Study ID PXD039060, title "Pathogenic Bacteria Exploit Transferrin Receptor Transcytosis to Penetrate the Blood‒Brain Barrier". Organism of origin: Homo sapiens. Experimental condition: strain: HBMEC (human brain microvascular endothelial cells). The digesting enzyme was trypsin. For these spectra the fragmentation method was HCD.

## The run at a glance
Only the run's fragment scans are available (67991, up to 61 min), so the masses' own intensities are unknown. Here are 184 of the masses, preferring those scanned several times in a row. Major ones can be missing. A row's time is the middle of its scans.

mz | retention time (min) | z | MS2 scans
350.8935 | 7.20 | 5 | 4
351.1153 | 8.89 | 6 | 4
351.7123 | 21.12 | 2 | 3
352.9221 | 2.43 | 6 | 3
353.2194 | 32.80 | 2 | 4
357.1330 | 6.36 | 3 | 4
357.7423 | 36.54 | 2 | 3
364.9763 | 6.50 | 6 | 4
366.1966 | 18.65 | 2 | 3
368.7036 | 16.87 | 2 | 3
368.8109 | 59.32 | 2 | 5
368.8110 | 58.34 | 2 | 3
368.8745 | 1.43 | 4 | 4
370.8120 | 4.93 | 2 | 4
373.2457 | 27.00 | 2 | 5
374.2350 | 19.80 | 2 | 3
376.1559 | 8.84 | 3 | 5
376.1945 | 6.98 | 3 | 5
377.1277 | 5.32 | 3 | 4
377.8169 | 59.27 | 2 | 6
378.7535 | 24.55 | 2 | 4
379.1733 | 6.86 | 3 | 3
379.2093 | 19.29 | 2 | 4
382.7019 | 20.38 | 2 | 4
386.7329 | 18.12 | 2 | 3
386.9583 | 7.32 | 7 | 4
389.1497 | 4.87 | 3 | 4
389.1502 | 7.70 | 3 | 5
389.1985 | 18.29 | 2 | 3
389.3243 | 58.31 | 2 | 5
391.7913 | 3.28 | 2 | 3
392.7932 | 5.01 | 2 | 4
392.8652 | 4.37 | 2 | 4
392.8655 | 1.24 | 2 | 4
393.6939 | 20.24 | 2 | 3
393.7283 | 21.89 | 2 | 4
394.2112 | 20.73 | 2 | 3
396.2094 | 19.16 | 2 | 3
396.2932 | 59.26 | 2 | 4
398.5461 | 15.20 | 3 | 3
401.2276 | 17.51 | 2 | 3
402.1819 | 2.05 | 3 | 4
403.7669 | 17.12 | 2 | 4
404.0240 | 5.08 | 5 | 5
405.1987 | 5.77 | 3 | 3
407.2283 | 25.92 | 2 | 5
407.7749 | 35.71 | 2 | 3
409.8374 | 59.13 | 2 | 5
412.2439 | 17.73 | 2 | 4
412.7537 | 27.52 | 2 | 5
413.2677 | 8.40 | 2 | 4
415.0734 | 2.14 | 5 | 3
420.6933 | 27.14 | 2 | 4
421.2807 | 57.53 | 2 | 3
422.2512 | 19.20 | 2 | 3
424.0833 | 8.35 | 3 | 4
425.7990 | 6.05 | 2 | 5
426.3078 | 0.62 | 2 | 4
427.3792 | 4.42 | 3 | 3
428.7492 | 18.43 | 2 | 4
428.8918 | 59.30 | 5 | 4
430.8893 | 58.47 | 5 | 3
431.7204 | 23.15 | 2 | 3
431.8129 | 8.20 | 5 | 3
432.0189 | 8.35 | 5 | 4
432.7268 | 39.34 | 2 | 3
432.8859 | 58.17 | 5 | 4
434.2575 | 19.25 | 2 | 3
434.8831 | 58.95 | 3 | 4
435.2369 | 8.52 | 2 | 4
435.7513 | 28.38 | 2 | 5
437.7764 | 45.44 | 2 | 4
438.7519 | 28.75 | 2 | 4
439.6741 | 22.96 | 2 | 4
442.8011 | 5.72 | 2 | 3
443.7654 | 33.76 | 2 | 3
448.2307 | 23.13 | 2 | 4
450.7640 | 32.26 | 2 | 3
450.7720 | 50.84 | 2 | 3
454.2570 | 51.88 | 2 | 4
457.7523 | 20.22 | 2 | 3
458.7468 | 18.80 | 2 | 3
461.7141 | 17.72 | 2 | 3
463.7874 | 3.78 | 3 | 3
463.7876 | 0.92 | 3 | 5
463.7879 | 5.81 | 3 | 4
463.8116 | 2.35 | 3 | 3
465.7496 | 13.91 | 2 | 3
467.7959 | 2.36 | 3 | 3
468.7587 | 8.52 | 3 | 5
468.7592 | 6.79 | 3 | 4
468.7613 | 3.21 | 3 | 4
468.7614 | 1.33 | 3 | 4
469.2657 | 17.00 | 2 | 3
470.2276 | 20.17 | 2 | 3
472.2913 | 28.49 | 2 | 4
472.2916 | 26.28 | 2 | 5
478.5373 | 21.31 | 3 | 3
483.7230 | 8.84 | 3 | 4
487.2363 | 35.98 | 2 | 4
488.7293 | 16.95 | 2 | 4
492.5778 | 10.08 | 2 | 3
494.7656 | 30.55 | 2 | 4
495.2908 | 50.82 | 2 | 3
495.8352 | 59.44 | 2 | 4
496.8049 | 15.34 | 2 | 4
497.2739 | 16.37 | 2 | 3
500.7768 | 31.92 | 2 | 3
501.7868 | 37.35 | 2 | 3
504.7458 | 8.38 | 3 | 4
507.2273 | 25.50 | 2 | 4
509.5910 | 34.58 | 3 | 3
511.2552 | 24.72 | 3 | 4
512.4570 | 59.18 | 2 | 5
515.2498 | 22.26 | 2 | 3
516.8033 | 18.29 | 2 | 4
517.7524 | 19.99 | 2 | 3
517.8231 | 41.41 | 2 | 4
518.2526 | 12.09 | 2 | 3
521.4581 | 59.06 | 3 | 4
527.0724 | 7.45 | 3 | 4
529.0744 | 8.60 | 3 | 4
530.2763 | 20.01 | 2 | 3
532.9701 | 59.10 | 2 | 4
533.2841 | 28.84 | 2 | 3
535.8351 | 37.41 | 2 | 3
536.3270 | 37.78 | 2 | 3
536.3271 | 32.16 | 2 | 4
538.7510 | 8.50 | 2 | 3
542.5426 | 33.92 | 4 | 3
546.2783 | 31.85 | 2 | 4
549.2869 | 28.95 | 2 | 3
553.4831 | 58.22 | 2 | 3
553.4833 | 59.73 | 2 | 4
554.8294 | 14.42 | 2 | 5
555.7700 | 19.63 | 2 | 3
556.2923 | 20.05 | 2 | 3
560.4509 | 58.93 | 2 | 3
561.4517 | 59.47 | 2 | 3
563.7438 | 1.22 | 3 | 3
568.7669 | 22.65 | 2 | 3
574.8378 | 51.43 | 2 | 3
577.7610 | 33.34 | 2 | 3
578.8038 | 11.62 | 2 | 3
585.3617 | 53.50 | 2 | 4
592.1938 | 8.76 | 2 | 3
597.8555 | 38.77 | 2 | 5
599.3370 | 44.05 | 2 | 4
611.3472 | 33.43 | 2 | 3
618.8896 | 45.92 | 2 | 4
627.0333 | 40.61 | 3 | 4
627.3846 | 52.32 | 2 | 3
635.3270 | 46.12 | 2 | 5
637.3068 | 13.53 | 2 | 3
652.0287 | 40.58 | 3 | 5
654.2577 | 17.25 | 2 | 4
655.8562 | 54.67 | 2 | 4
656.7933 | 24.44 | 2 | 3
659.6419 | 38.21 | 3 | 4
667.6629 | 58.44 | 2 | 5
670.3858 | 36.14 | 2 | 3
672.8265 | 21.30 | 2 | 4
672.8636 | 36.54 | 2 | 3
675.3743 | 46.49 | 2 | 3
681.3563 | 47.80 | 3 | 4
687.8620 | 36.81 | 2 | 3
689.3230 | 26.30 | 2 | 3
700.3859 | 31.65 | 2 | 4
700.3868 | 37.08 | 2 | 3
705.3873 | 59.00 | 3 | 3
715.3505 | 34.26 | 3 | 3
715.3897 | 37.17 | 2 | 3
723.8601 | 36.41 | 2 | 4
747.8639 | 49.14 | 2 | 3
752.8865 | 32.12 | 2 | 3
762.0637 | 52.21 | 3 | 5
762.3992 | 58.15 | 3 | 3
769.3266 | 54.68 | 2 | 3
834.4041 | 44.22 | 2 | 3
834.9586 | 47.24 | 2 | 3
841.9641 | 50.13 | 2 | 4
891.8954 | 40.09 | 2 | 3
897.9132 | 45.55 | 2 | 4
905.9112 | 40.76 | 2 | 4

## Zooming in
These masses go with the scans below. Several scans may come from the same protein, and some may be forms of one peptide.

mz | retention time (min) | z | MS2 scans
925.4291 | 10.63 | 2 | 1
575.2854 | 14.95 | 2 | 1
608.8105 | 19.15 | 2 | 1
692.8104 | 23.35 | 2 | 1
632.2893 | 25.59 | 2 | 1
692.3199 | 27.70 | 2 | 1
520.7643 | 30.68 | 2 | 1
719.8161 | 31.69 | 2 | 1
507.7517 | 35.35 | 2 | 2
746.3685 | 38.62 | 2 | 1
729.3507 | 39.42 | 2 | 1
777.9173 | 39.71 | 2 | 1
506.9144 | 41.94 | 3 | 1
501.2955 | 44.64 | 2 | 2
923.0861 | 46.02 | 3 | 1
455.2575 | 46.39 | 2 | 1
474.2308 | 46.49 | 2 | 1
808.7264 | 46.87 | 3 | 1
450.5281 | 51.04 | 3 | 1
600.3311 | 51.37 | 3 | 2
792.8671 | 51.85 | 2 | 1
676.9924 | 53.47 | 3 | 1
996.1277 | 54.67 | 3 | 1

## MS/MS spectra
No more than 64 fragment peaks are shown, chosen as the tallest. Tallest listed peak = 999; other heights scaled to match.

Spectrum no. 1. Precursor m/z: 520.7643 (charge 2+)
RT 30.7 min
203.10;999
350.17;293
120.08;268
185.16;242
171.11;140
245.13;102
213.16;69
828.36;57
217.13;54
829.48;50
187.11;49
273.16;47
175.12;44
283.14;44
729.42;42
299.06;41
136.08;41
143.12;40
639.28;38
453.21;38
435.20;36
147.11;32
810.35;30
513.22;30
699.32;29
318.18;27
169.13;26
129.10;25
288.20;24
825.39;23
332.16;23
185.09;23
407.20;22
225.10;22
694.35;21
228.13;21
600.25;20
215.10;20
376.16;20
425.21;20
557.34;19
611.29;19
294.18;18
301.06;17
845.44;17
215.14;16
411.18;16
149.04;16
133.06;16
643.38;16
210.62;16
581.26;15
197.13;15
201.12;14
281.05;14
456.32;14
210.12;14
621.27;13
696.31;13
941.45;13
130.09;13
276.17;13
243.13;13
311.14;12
Fragment ions: 133.06: y1 +N, 376.16: y3 +WG, 513.22: y4 +H, 600.25: y5 +S, 699.32: y6 +V, 828.36: y7 +E, 941.45: y8 +I, 213.16: b2 +VI, 810.35: y7-H2O, 185.16: a2, 411.18: SHW internal, 453.21: EVSH internal
Best candidate: VIEVSHWGN
Probability: 95%
Protein: Dolichyl-diphosphooligosaccharide--protein glycosyltransferase subunit 1 (RPN1, P04843)

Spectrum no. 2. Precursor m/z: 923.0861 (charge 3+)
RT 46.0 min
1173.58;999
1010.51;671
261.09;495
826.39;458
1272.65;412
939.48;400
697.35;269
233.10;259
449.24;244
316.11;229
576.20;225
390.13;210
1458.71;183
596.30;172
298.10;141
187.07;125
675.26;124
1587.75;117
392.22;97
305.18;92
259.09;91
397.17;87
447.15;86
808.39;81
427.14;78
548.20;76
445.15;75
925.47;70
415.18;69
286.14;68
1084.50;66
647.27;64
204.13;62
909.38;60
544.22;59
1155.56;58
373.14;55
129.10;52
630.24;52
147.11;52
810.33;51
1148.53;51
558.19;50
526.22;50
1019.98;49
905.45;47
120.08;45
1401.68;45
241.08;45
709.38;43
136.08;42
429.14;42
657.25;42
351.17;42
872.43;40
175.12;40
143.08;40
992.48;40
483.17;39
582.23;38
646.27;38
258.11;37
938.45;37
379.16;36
Fragment ions: 147.11: y1 +K, 872.43: y14^2+, 1148.53: y18^2+, 143.08: b2 +AA, 258.11: b3 +D, 373.14: b4 +D, 129.10: y1-H2O, 120.08: F immonium, 136.08: Y immonium
Best candidate: AADDVEEYMIERPEPEFQDLNEK
Probability: 55%
Protein: Programmed cell death protein 10 (PDCD10, Q9BUL8), if the peptide is right

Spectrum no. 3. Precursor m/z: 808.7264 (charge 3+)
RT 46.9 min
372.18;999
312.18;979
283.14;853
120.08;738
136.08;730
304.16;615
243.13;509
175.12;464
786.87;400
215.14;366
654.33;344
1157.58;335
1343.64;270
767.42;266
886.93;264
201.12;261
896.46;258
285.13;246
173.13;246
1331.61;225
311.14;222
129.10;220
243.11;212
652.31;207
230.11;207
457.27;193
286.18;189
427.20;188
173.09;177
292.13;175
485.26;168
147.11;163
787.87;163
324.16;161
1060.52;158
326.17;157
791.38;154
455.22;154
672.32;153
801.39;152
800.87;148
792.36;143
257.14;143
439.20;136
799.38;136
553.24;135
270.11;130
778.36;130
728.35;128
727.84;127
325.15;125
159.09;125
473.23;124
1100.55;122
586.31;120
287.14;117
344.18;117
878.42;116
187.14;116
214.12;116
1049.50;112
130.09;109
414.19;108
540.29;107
Fragment ions: 175.12: y1 +R, 312.18: y2 +H, 427.20: y3 +D, 540.29: y4 +L, 654.33: y5 +N, 767.42: y6 +I, 896.46: y7 +E, 1100.55: y9 +GF, 1157.58: y10 +G, 1343.64: y12 +GE, 672.32: y12^2+, 786.87: y14^2+ +TQ, 886.93: y16^2+ +SI, 311.14: b2 +FY, 439.20: b3 +Q, 553.24: b4 +N, 652.31: b5 +V, 727.84: y13-NH3^2+, 778.36: y14-NH3^2+, 878.42: y16-NH3^2+, 283.14: a2, 173.13: SI-CO internal, 187.14: IT-CO internal, 201.12: SI internal, 214.12: NV internal, 215.14: IT internal, 230.11: TQ internal, 243.11: QN internal, 243.13: EI internal, 287.14: TQG internal, 292.13: YQ internal, 120.08: F immonium, 136.08: Y immonium
Best candidate: FYQNVSITQGEGGFEINLDHR
Probability: 99%
Protein: ATP synthase mitochondrial F1 complex assembly factor 2 (ATPAF2, Q8N5M1)

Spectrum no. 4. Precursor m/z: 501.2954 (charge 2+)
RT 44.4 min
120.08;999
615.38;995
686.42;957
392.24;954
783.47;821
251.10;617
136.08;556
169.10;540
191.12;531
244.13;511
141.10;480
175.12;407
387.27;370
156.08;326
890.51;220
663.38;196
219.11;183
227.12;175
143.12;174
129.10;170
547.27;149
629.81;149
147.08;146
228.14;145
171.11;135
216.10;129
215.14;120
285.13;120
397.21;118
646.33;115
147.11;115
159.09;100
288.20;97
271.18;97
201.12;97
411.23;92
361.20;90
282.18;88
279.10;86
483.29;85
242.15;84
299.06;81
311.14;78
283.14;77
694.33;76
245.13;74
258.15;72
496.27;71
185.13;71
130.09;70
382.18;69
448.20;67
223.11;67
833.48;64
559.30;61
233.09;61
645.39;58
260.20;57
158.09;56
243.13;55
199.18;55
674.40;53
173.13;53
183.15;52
Fragment ions: none made
Best candidate: no peptide assigned

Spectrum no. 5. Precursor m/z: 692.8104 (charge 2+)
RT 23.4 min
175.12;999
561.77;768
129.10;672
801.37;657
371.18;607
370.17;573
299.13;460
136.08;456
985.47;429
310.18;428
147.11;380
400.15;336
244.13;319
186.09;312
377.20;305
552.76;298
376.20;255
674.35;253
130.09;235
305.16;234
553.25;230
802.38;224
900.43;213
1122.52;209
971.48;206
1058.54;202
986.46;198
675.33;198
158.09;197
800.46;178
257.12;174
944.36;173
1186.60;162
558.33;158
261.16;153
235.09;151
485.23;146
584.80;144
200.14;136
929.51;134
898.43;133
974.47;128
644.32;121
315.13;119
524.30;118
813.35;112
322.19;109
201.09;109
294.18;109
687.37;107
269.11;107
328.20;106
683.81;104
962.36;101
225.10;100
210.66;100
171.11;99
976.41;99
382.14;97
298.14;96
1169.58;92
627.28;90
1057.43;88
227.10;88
Fragment ions: 147.11: y1 +K, 310.18: y2 +Y, 524.30: y4 +TL, 898.43: y7 +NME, 985.47: y8 +S, 1122.52: y9 +H, 561.77: y9^2+, 627.28: y10^2+ +M, 400.15: b3 +MMH, 962.36: b8, 129.10: y1-H2O, 130.09: y1-NH3, 552.76: y9-H2O^2+, 553.25: y9-NH3^2+, 382.14: b3-H2O, 1057.43: b9-H2O, 235.09: a2, 683.81: p-H2O^2+, 136.08: Y immonium
Best candidate: MMHSNMETLYK
Probability: 99%
Protein: Protein diaphanous homolog 1 (DIAPH1, O60610)
Probably co-isolated: AKQEELEAALQR, charge 2, m/z 693.38; its peaks: 175.12: y1, 200.14: b2, 328.20: b3, 558.33: y5, 800.46: y7, 929.51: y8, 1186.60: y10

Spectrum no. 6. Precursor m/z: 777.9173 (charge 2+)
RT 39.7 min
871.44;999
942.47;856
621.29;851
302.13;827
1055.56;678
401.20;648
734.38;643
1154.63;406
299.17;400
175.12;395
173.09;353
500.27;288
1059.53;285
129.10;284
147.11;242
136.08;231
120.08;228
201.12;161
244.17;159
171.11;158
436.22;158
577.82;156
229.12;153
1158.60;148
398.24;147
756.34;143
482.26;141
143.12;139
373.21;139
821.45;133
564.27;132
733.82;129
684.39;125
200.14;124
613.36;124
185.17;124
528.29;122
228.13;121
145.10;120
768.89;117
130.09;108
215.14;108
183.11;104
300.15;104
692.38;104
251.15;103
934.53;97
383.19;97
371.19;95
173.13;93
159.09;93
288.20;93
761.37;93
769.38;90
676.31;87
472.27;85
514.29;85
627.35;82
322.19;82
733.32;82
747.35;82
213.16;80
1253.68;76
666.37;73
Fragment ions: 175.12: y1 +R, 564.27: y6, 621.29: y7 +G, 734.38: y8 +L, 871.44: y9 +H, 436.22: y9^2+, 942.47: y10 +A, 1055.56: y11 +L, 528.29: y11^2+, 1154.63: y12 +V, 577.82: y12^2+, 1253.68: y13 +V, 627.35: y13^2+, 173.09: b2 +TA, 302.13: b3 +E, 401.20: b4 +V, 500.27: b5 +V, 613.36: b6 +L, 684.39: b7 +A, 821.45: b8 +H, 934.53: b9 +L, 383.19: b4-H2O, 482.26: b5-H2O, 666.37: b7-H2O, 145.10: a2, 472.27: a5, 143.12: LG-CO internal, 171.11: LG internal, 185.17: VL-CO internal, 201.12: EV-CO internal, 213.16: VL internal, 228.13: LGG internal, 229.12: EV internal, 251.15: HL internal, 322.19: LAH internal
Best candidate: TAEVVLAHLGGGSTSR
Probability: 99%
Protein: Dolichyl-diphosphooligosaccharide--protein glycosyltransferase subunit 1 (RPN1, P04843)

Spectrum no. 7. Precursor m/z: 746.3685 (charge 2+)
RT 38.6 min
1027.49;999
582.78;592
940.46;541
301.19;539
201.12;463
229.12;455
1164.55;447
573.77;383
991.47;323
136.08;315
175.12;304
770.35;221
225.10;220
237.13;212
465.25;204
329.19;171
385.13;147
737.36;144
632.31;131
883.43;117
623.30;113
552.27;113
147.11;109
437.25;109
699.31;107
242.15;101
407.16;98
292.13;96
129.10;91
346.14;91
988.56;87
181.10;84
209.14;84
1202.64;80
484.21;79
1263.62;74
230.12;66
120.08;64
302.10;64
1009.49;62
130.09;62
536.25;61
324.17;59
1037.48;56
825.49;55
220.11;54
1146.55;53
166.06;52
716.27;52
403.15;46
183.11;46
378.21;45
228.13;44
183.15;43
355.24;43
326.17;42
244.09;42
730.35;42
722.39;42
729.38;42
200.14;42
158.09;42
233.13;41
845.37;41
Fragment ions: 175.12: y1 +R, 536.25: y4 +TME, 699.31: y5 +Y, 770.35: y6 +A, 883.43: y7 +L, 940.46: y8 +G, 1027.49: y9 +S, 1164.55: y10 +H, 582.78: y10^2+, 1263.62: y11 +V, 632.31: y11^2+, 229.12: b2 +DI, 465.25: b4 +VH, 552.27: b5 +S, 722.39: b7 +GL, 158.09: y1-NH3, 573.77: y10-H2O^2+, 623.30: y11-H2O^2+, 201.12: a2, 437.25: a4, 737.36: p-H2O^2+, 209.14: VH-CO internal, 225.10: HS internal, 237.13: VH internal, 242.15: GLA internal, 324.17: VHS internal, 136.08: Y immonium
Best candidate: DIVHSGLAYTMER
Probability: 99%
Protein: Glutamate dehydrogenase 1, mitochondrial (GLUD1, P00367)

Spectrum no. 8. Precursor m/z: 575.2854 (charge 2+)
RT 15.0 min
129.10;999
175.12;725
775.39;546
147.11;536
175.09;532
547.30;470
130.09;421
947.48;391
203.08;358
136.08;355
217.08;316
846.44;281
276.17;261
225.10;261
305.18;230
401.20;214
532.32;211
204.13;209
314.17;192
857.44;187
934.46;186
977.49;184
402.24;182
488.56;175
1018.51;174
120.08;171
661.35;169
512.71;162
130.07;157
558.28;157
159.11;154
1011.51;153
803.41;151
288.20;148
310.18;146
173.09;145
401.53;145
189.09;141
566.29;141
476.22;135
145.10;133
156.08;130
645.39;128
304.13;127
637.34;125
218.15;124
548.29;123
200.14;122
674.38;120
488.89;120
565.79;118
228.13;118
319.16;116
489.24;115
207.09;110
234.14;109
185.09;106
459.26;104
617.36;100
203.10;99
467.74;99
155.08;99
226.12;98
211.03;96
Fragment ions: 147.11: y1 +K, 218.15: y2 +A, 305.18: y3 +S, 661.35: y6 +ENL, 775.39: y7 +N, 846.44: y8 +A, 947.48: y9 +T, 1018.51: y10 +A, 203.08: b2 +MA, 304.13: b3 +T, 129.10: y1-H2O, 130.09: y1-NH3, 200.14: y2-H2O, 175.09: a2
Best candidate: MATANENLSAK
Probability: 99%
Protein: E3 ubiquitin-protein ligase UBR4 (UBR4, Q5T4S7)

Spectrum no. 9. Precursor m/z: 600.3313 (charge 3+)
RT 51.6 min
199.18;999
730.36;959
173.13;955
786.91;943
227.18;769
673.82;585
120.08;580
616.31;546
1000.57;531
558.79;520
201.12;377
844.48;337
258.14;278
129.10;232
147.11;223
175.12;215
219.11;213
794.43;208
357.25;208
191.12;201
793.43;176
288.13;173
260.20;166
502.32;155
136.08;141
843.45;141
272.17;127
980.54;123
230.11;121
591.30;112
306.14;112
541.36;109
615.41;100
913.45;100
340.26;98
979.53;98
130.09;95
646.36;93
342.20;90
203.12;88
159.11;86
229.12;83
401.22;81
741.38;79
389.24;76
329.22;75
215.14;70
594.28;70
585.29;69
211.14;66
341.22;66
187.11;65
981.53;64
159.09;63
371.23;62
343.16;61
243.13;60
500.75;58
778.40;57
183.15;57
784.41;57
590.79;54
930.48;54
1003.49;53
Fragment ions: 175.12: y1 +R, 272.17: y2 +P, 541.36: y4 +IR, 401.22: y6^2+ +ME, 930.48: y7 +E, 558.79: y9^2+ +SV, 616.31: y10^2+ +D, 673.82: y11^2+ +D, 730.36: y12^2+ +L, 786.91: y13^2+ +I, 843.45: y14^2+ +L, 227.18: b2 +LL, 340.26: b3 +I, 784.41: y6-NH3, 913.45: y7-NH3, 778.40: y13-NH3^2+, 199.18: a2, 159.11: SV-CO internal, 187.11: SV internal, 201.12: LD-CO internal, 215.14: EI-CO internal, 229.12: LD internal, 243.13: EI internal, 342.20: ILD internal
Best candidate: LLILDDSVEMEIRPR
Probability: 99%
Protein: Dolichyl-diphosphooligosaccharide--protein glycosyltransferase subunit 1 (RPN1, P04843)

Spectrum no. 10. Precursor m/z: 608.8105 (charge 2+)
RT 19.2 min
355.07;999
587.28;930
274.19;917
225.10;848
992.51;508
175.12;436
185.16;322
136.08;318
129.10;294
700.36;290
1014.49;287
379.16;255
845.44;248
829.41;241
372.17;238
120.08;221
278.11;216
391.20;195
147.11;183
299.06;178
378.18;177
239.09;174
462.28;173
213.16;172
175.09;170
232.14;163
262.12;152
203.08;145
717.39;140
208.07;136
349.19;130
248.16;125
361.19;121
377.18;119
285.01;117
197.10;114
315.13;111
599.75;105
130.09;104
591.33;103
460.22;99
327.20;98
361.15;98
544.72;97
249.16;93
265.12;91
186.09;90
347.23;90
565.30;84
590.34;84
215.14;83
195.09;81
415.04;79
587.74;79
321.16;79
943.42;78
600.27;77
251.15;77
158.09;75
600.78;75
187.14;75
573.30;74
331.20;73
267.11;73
Fragment ions: 175.12: y1 +R, 274.19: y2 +V, 717.39: y6, 845.44: y7 +Q, 992.51: y8 +F, 565.30: y9^2+ +H, 225.10: b2 +SH, 372.17: b3 +F, 943.42: b8, 158.09: y1-NH3, 700.36: y6-NH3, 197.10: a2, 120.08: F immonium
Best candidate: SHFQQSLDVR
Probability: 99%
Protein: Glutamine and serine-rich protein 1 (QSER1, Q2KHR3)

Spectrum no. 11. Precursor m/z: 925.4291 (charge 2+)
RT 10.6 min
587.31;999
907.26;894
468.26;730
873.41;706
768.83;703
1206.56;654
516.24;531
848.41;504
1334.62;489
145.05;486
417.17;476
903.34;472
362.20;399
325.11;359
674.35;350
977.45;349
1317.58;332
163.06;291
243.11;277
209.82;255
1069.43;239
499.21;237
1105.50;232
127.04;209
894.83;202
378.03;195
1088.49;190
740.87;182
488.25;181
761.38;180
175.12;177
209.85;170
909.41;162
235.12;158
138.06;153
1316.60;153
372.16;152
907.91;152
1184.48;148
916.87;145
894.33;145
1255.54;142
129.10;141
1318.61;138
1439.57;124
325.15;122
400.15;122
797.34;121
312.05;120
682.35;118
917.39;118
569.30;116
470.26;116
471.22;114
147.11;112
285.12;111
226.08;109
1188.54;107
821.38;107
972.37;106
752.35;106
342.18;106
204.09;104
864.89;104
Fragment ions: 147.11: y1 +K, 362.20: y3 +SQ, 587.31: y5 +PQ, 674.35: y6 +S, 761.38: y7 +S, 848.41: y8 +S, 977.45: y9 +E, 1105.50: y10 +Q, 1206.56: y11 +T, 1334.62: y12 +Q, 417.17: b4, 516.24: b5 +V, 873.41: b8 +QTQ, 129.10: y1-H2O, 569.30: y5-H2O, 1088.49: y10-NH3, 1188.54: y11-H2O, 1316.60: y12-H2O, 1317.58: y12-NH3, 285.12: b3-H2O, 400.15: b4-NH3, 499.21: b5-NH3, 488.25: a5, 243.11: QN internal, 342.18: QNV internal
Best candidate: SSQNVQTQESSSPQSQK
Probability: 99%
Protein: Glutamine and serine-rich protein 1 (QSER1, Q2KHR3)

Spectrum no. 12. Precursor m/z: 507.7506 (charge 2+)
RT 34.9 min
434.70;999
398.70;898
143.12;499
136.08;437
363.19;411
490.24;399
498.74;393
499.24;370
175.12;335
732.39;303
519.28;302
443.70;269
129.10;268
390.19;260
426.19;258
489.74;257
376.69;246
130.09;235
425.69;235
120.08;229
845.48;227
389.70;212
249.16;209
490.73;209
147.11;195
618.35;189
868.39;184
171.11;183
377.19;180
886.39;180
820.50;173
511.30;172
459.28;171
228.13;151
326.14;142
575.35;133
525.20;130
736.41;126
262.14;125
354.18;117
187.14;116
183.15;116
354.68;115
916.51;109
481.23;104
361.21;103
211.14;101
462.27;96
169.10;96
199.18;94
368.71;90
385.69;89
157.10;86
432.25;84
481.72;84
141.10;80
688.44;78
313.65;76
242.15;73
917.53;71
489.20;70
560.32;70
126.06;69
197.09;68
Fragment ions: none made
Best candidate: unknown

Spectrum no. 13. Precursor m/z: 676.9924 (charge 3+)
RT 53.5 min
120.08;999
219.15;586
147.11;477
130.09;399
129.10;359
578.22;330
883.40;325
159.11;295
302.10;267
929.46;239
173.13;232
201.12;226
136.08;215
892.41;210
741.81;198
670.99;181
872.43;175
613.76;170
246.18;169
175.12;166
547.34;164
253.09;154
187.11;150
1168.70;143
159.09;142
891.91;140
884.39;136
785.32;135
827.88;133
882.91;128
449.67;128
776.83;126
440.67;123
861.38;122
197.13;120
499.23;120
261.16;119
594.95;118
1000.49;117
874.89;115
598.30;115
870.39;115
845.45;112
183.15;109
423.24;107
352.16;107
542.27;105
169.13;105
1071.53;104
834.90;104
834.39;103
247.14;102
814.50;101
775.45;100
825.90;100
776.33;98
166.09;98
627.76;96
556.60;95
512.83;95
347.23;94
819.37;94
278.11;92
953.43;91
Fragment ions: 147.11: y1 +K, 246.18: y2 +V, 347.23: y3 +T, 547.34: y5 +SL, 775.45: y7 +ID, 834.39: y14^2+, 556.60: y14^3+, 891.91: y15^2+ +D, 247.14: b2 +FV, 499.23: b4 +DH, 598.30: b5 +V, 449.67: b7^2+ +FD(ca), 578.22: b9^2+ +EQ, 627.76: b10^2+ +V, 741.81: b12^2+ +ID, 785.32: b13^2+ +S, 129.10: y1-H2O, 130.09: y1-NH3, 825.90: y14-NH3^2+, 882.91: y15-H2O^2+, 440.67: b7-H2O^2+, 776.33: b13-H2O^2+, 776.83: b13-NH3^2+, 883.40: b15-H2O^2+, 219.15: a2, 670.99: p-H2O^3+, 173.13: SL-CO internal, 201.12: SL internal, 253.09: DH internal, 352.16: VDH internal, 120.08: F immonium, 892.41: y15^2+ M+1
Best candidate: FVDHVFDEQVIDSLTVK and a calcium ion in place of two protons (+37.947 Da), position not fixed by the fragments
Probability: 90%
Protein: Dolichyl-diphosphooligosaccharide--protein glycosyltransferase subunit 1 (RPN1, P04843)

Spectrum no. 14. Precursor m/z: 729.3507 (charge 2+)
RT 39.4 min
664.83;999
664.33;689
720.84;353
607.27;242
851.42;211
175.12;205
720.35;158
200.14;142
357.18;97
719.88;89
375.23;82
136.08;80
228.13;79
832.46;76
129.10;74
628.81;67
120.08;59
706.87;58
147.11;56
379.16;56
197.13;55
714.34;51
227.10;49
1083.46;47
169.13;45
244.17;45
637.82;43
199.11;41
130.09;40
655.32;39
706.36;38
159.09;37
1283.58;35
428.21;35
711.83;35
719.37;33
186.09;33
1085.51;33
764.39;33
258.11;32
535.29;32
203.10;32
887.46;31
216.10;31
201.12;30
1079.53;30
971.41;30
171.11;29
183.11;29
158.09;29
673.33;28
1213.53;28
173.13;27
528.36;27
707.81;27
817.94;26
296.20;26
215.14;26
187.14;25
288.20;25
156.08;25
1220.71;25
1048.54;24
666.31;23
Fragment ions: 175.12: y1 +R, 375.23: y3 +IS, 764.39: y6 +PYE, 851.42: y7 +S, 1079.53: y9 +ID, 228.13: b2 +NI, 379.16: b3 +E(na), 607.27: b5 +ID, 1083.46: b9, 1283.58: b11 +IS, 158.09: y1-NH3, 1213.53: y10-NH3, 200.14: a2, 720.84: p-NH3^2+, 136.08: Y immonium
Best candidate: NIEIDSPYEISR with a sodium ion in place of a proton (+21.982 Da) (unlocalised)
Probability: 90%
Protein: Dolichyl-diphosphooligosaccharide--protein glycosyltransferase subunit 1 (RPN1, P04843)

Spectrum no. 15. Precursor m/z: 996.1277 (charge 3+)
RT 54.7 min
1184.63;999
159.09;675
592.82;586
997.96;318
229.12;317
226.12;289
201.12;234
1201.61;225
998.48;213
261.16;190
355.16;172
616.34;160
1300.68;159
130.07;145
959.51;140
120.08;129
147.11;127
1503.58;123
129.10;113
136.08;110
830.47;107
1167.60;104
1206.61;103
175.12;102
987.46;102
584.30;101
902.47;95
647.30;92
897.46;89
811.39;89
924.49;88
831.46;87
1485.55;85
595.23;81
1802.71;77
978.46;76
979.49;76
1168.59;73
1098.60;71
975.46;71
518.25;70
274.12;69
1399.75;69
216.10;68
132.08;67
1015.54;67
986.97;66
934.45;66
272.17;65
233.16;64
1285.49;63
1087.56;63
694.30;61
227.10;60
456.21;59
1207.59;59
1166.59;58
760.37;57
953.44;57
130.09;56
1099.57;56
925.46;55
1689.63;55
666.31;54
Fragment ions: 147.11: y1 +K, 261.16: y2 +N, 616.34: y5 +NQI, 830.47: y7 +TL, 959.51: y8 +E, 1087.56: y9 +Q, 1184.63: y10 +P, 592.82: y10^2+, 229.12: b2 +VE, 1285.49: b12, 1503.58: b14 +MS, 1689.63: b15 +W, 1802.71: b16 +I, 129.10: y1-H2O, 130.09: y1-NH3, 1167.60: y10-NH3, 584.30: y10-NH3^2+, 1485.55: b14-H2O, 201.12: a2, 216.10: SQ internal, 226.12: PQ internal, 274.12: SW internal, 355.16: PQE internal, 456.21: PQET internal, 159.09: W immonium
Best candidate: VEMGTSSQNDVDMSWIPQETLNQINK with a sodium ion in place of a proton (+21.982 Da) (unlocalised)
Probability: 40%
Protein: Translocon-associated protein subunit alpha (SSR1, P43307), if the peptide is right

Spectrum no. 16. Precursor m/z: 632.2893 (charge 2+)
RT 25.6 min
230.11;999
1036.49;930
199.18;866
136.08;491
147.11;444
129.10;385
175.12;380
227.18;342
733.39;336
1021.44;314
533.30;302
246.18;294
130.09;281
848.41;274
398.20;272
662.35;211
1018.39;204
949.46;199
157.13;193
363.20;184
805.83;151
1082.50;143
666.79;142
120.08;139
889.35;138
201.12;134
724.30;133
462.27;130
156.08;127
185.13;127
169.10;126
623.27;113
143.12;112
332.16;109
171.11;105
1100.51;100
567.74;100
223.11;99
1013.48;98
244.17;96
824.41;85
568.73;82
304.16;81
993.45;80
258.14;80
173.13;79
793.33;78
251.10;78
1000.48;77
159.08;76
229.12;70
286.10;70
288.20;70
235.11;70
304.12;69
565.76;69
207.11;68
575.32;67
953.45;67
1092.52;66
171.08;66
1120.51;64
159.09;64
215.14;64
Fragment ions: 147.11: y1 +K, 246.18: y2 +V, 1013.48: y9, 1100.51: y10 +S, 251.10: b2 +YS, 889.35: b8, 1018.39: b9 +E, 129.10: y1-H2O, 130.09: y1-NH3, 1082.50: y10-H2O, 223.11: a2, 136.08: Y immonium
Best candidate: YSTDVSVDEVK with a sodium ion in place of a proton (+21.982 Da) (unlocalised)
Probability: 90%
Protein: Glutamate dehydrogenase 1, mitochondrial (GLUD1, P00367) (or a close relative)

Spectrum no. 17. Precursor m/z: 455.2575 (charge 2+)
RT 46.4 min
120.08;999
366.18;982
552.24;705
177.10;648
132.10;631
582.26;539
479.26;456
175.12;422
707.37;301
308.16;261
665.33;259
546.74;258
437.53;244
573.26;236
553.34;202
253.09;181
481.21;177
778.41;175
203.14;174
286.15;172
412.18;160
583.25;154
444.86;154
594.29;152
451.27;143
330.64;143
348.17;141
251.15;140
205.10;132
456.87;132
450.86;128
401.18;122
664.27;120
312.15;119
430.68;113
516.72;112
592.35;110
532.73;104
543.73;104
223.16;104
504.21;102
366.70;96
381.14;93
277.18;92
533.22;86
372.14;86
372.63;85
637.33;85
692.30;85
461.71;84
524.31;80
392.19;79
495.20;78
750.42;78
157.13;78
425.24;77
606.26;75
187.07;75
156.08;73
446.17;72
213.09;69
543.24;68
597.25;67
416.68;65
Fragment ions: 132.10: y1 +L, 203.14: y2 +A, 366.18: b3 +IDH, 479.26: b4 +I, 592.35: b5 +L, 707.37: b6 +D, 778.41: b7 +A, 348.17: b3-H2O, 451.27: a4, 750.42: a7
Best candidate: IDHILDAL
Probability: 95%
Protein: Dolichyl-diphosphooligosaccharide--protein glycosyltransferase subunit 1 (RPN1, P04843)

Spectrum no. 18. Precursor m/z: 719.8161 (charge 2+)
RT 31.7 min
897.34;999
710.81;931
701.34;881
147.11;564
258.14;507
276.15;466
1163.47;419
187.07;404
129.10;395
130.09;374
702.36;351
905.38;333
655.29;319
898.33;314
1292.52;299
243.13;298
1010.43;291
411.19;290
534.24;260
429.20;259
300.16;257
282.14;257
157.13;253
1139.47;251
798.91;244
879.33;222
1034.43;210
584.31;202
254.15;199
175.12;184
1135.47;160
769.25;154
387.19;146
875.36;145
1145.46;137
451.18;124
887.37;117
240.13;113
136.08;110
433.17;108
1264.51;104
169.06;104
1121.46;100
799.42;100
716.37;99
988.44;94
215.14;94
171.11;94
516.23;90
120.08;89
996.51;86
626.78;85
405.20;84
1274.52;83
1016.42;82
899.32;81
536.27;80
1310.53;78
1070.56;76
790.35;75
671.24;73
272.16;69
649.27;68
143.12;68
Fragment ions: 147.11: y1 +K, 276.15: y2 +E, 405.20: y3 +E, 534.24: y4 +E, 655.29: y10^2+, 905.38: b7, 1034.43: b8 +E, 1163.47: b9 +E, 1292.52: b10 +E, 129.10: y1-H2O, 130.09: y1-NH3, 258.14: y2-H2O, 387.19: y3-H2O, 516.23: y4-H2O, 887.37: b7-H2O, 1016.42: b8-H2O, 1145.46: b9-H2O, 1274.52: b10-H2O, 710.81: p-H2O^2+
Best candidate: EM(ox)KEELEEEEK
Probability: 95%
Protein: Rhomboid-related protein 2 (RHBDL2, Q9NX52)

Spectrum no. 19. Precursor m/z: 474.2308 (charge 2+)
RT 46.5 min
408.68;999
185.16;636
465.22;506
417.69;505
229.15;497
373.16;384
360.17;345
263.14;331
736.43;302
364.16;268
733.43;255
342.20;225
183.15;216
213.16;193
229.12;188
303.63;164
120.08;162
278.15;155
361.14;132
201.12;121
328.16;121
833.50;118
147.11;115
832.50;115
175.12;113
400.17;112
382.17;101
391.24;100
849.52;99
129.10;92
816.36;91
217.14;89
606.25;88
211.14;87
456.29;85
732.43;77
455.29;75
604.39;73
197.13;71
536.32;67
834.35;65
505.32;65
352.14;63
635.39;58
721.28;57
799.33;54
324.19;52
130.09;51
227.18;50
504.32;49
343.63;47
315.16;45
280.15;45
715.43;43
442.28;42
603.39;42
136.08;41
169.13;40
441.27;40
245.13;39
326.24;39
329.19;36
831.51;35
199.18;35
Fragment ions: 360.17: y6^2+, 417.69: y7^2+ +D, 229.12: b2 +ID, 373.16: b6^2+, 816.36: b7 +A, 408.68: b7^2+, 364.16: b6-H2O^2+, 201.12: a2, 465.22: p-H2O^2+
Best candidate: IDHILDAL with a calcium ion in place of two protons (+37.947 Da); the site is not settled
Probability: 65%
Other possibilities: IDIHLDAL with a calcium ion in place of two protons (+37.947 Da) (unlocalised), probability 20%
Two adjacent residues could be the other way round.
Protein: Dolichyl-diphosphooligosaccharide--protein glycosyltransferase subunit 1 (RPN1, P04843), if the peptide is right

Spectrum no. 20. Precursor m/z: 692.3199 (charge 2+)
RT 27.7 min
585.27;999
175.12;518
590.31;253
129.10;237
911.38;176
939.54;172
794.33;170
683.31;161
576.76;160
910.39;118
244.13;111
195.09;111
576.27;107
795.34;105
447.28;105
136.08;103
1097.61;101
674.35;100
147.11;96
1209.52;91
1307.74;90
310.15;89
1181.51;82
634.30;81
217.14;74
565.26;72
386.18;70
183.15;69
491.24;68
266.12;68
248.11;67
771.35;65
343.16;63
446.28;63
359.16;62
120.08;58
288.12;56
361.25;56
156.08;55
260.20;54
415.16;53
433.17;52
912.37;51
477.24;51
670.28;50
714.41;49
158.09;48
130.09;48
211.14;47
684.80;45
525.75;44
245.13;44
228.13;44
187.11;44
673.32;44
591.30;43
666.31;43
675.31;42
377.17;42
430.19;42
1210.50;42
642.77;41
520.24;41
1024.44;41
Fragment ions: none made
Best candidate: unassigned

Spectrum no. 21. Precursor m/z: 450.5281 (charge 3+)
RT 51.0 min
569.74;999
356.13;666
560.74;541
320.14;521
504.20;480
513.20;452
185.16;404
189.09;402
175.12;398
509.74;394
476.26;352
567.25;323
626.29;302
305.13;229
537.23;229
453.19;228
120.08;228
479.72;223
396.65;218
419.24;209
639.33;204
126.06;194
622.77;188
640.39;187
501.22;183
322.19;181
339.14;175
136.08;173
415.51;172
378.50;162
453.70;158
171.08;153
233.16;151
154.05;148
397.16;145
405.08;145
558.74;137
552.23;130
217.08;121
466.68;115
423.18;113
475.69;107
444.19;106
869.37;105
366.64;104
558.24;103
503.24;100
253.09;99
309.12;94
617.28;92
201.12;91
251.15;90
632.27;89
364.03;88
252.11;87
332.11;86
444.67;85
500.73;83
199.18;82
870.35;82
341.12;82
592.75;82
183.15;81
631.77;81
Fragment ions: 175.12: y1 +R, 322.19: y2 +F, 419.24: y3 +P, 476.26: y4 +G, 639.33: y5 +Y, 396.65: y6^2+ +D(ca), 453.19: y7^2+ +L, 509.74: y8^2+ +L, 567.25: y9^2+ +D, 378.50: y9^3+, 631.77: y10^2+ +E, 217.08: b2 +SE, 332.11: b3 +D, 444.19: y7-H2O^2+, 500.73: y8-H2O^2+, 501.22: y8-NH3^2+, 558.24: y9-H2O^2+, 558.74: y9-NH3^2+, 622.77: y10-H2O^2+, 189.09: a2, 120.08: F immonium, 136.08: Y immonium
Best candidate: SEDLLDYGPFR, carrying a calcium ion in place of two protons (+37.947 Da) at an undetermined site
Probability: 90%
Protein: Dolichyl-diphosphooligosaccharide--protein glycosyltransferase subunit 1 (RPN1, P04843)

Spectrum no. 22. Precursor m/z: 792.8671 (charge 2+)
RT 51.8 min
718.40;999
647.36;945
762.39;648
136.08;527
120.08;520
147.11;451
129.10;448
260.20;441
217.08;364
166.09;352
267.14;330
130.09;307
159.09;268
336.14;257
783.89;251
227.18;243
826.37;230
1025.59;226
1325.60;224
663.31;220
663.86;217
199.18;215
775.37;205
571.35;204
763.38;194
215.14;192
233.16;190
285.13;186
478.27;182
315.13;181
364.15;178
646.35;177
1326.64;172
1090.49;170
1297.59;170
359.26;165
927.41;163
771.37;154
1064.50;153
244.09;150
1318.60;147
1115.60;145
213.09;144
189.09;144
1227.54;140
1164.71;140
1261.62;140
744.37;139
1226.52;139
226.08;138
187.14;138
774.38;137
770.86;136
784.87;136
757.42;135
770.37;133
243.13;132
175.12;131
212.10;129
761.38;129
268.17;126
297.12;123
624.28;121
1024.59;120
Fragment ions: 166.09: y1 +F, 267.14: y2 +T, 663.31: b6, 826.37: b7 +Y, 927.41: b8 +T, 1090.49: b9 +Y, 1318.60: b11 +LD, 364.15: y3-H2O, 120.08: F immonium, 136.08: Y immonium
Best candidate: APDELHYTYLDTF
Probability: 80%
Protein: Dolichyl-diphosphooligosaccharide--protein glycosyltransferase subunit 1 (RPN1, P04843), if the peptide is right

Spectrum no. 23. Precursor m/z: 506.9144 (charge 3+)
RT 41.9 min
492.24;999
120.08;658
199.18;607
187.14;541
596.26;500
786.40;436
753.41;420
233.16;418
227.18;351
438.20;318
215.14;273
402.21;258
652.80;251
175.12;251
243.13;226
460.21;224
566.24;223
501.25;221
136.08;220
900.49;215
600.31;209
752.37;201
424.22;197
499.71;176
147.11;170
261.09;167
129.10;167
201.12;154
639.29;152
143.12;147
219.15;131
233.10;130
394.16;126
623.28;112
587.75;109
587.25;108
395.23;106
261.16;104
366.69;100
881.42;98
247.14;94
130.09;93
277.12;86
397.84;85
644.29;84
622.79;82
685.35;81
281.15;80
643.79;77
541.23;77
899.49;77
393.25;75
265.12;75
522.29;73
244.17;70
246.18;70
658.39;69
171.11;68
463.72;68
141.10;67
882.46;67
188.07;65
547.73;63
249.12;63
Fragment ions: 175.12: y1 +R, 501.25: y3 +YY, 600.31: y4 +V, 547.73: y9^2+, 596.26: y10^2+ +P, 397.84: y10^3+, 652.80: y11^2+ +L, 215.14: b2 +TI, 587.25: y10-H2O^2+, 587.75: y10-NH3^2+, 643.79: y11-H2O^2+, 644.29: y11-NH3^2+, 187.14: a2, 136.08: Y immonium
Best candidate: TILPAAAQDVYYR with a calcium ion in place of two protons (+37.947 Da) (unlocalised)
Probability: 90%
Protein: Dolichyl-diphosphooligosaccharide--protein glycosyltransferase subunit 1 (RPN1, P04843)

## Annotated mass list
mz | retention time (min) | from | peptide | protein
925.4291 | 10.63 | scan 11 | SSQNVQTQESSSPQSQK | QSER1
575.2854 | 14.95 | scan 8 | MATANENLSAK | UBR4
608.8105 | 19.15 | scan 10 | SHFQQSLDVR | QSER1
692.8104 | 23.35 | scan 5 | MMHSNMETLYK | DIAPH1
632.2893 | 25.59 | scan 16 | YSTDVSVDEVK with a sodium ion in place of a proton (+21.982 Da); the site is not settled | GLUD1 (or a close relative)
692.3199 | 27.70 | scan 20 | unknown | -
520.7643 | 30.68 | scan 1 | VIEVSHWGN | RPN1
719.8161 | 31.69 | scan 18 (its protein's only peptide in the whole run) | EM(ox)KEELEEEEK | RHBDL2 (rests on one peptide)
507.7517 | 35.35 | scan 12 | unknown | -
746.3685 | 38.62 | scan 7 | DIVHSGLAYTMER | GLUD1
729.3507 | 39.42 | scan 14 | NIEIDSPYEISR and a sodium ion in place of a proton (+21.982 Da), position not fixed by the fragments | RPN1
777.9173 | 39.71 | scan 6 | TAEVVLAHLGGGSTSR | RPN1
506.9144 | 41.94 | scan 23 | TILPAAAQDVYYR plus a calcium ion in place of two protons (+37.947 Da), site not determined | RPN1
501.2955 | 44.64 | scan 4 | unknown | -
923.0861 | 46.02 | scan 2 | AADDVEEYMIERPEPEFQDLNEK (uncertain) | PDCD10, if the peptide is right
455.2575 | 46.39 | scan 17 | IDHILDAL | RPN1
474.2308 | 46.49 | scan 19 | IDHILDAL with a calcium ion in place of two protons (+37.947 Da); the site is not settled (uncertain) | RPN1, if the peptide is right
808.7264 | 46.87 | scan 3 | FYQNVSITQGEGGFEINLDHR | ATPAF2
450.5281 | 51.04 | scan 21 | SEDLLDYGPFR + a calcium ion in place of two protons (+37.947 Da) (site open) | RPN1
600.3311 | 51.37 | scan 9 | LLILDDSVEMEIRPR | RPN1
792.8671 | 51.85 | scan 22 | APDELHYTYLDTF (uncertain) | RPN1, if the peptide is right
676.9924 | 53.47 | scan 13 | FVDHVFDEQVIDSLTVK with a calcium ion in place of two protons (+37.947 Da) (unlocalised) | RPN1
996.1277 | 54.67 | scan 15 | VEMGTSSQNDVDMSWIPQETLNQINK with a sodium ion in place of a proton (+21.982 Da) (unlocalised) (only a guess) | SSR1, if the peptide is right

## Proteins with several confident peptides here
- Scans 1, 6, 9, 13, 14, 17, 21 and 23: 8 peptides of Dolichyl-diphosphooligosaccharide--protein glycosyltransferase subunit 1 (RPN1, P04843). These scans cover residues 50-65, 194-204, 233-241, 282-294, 305-319, 355-371, 380-391 and 600-607 of its 607 residues. Scans 19 and 22 may belong here too.
- Scans 7 and 16: 2 peptides of Glutamate dehydrogenase 1, mitochondrial (GLUD1, P00367). These scans cover residues 152-162 and 504-516 of its 558 residues. 1 of the peptides could also come from a close relative.
- Scans 10 and 11: 2 peptides of Glutamine and serine-rich protein 1 (QSER1, Q2KHR3). These scans cover residues 498-514 and 888-897 of its 1735 residues.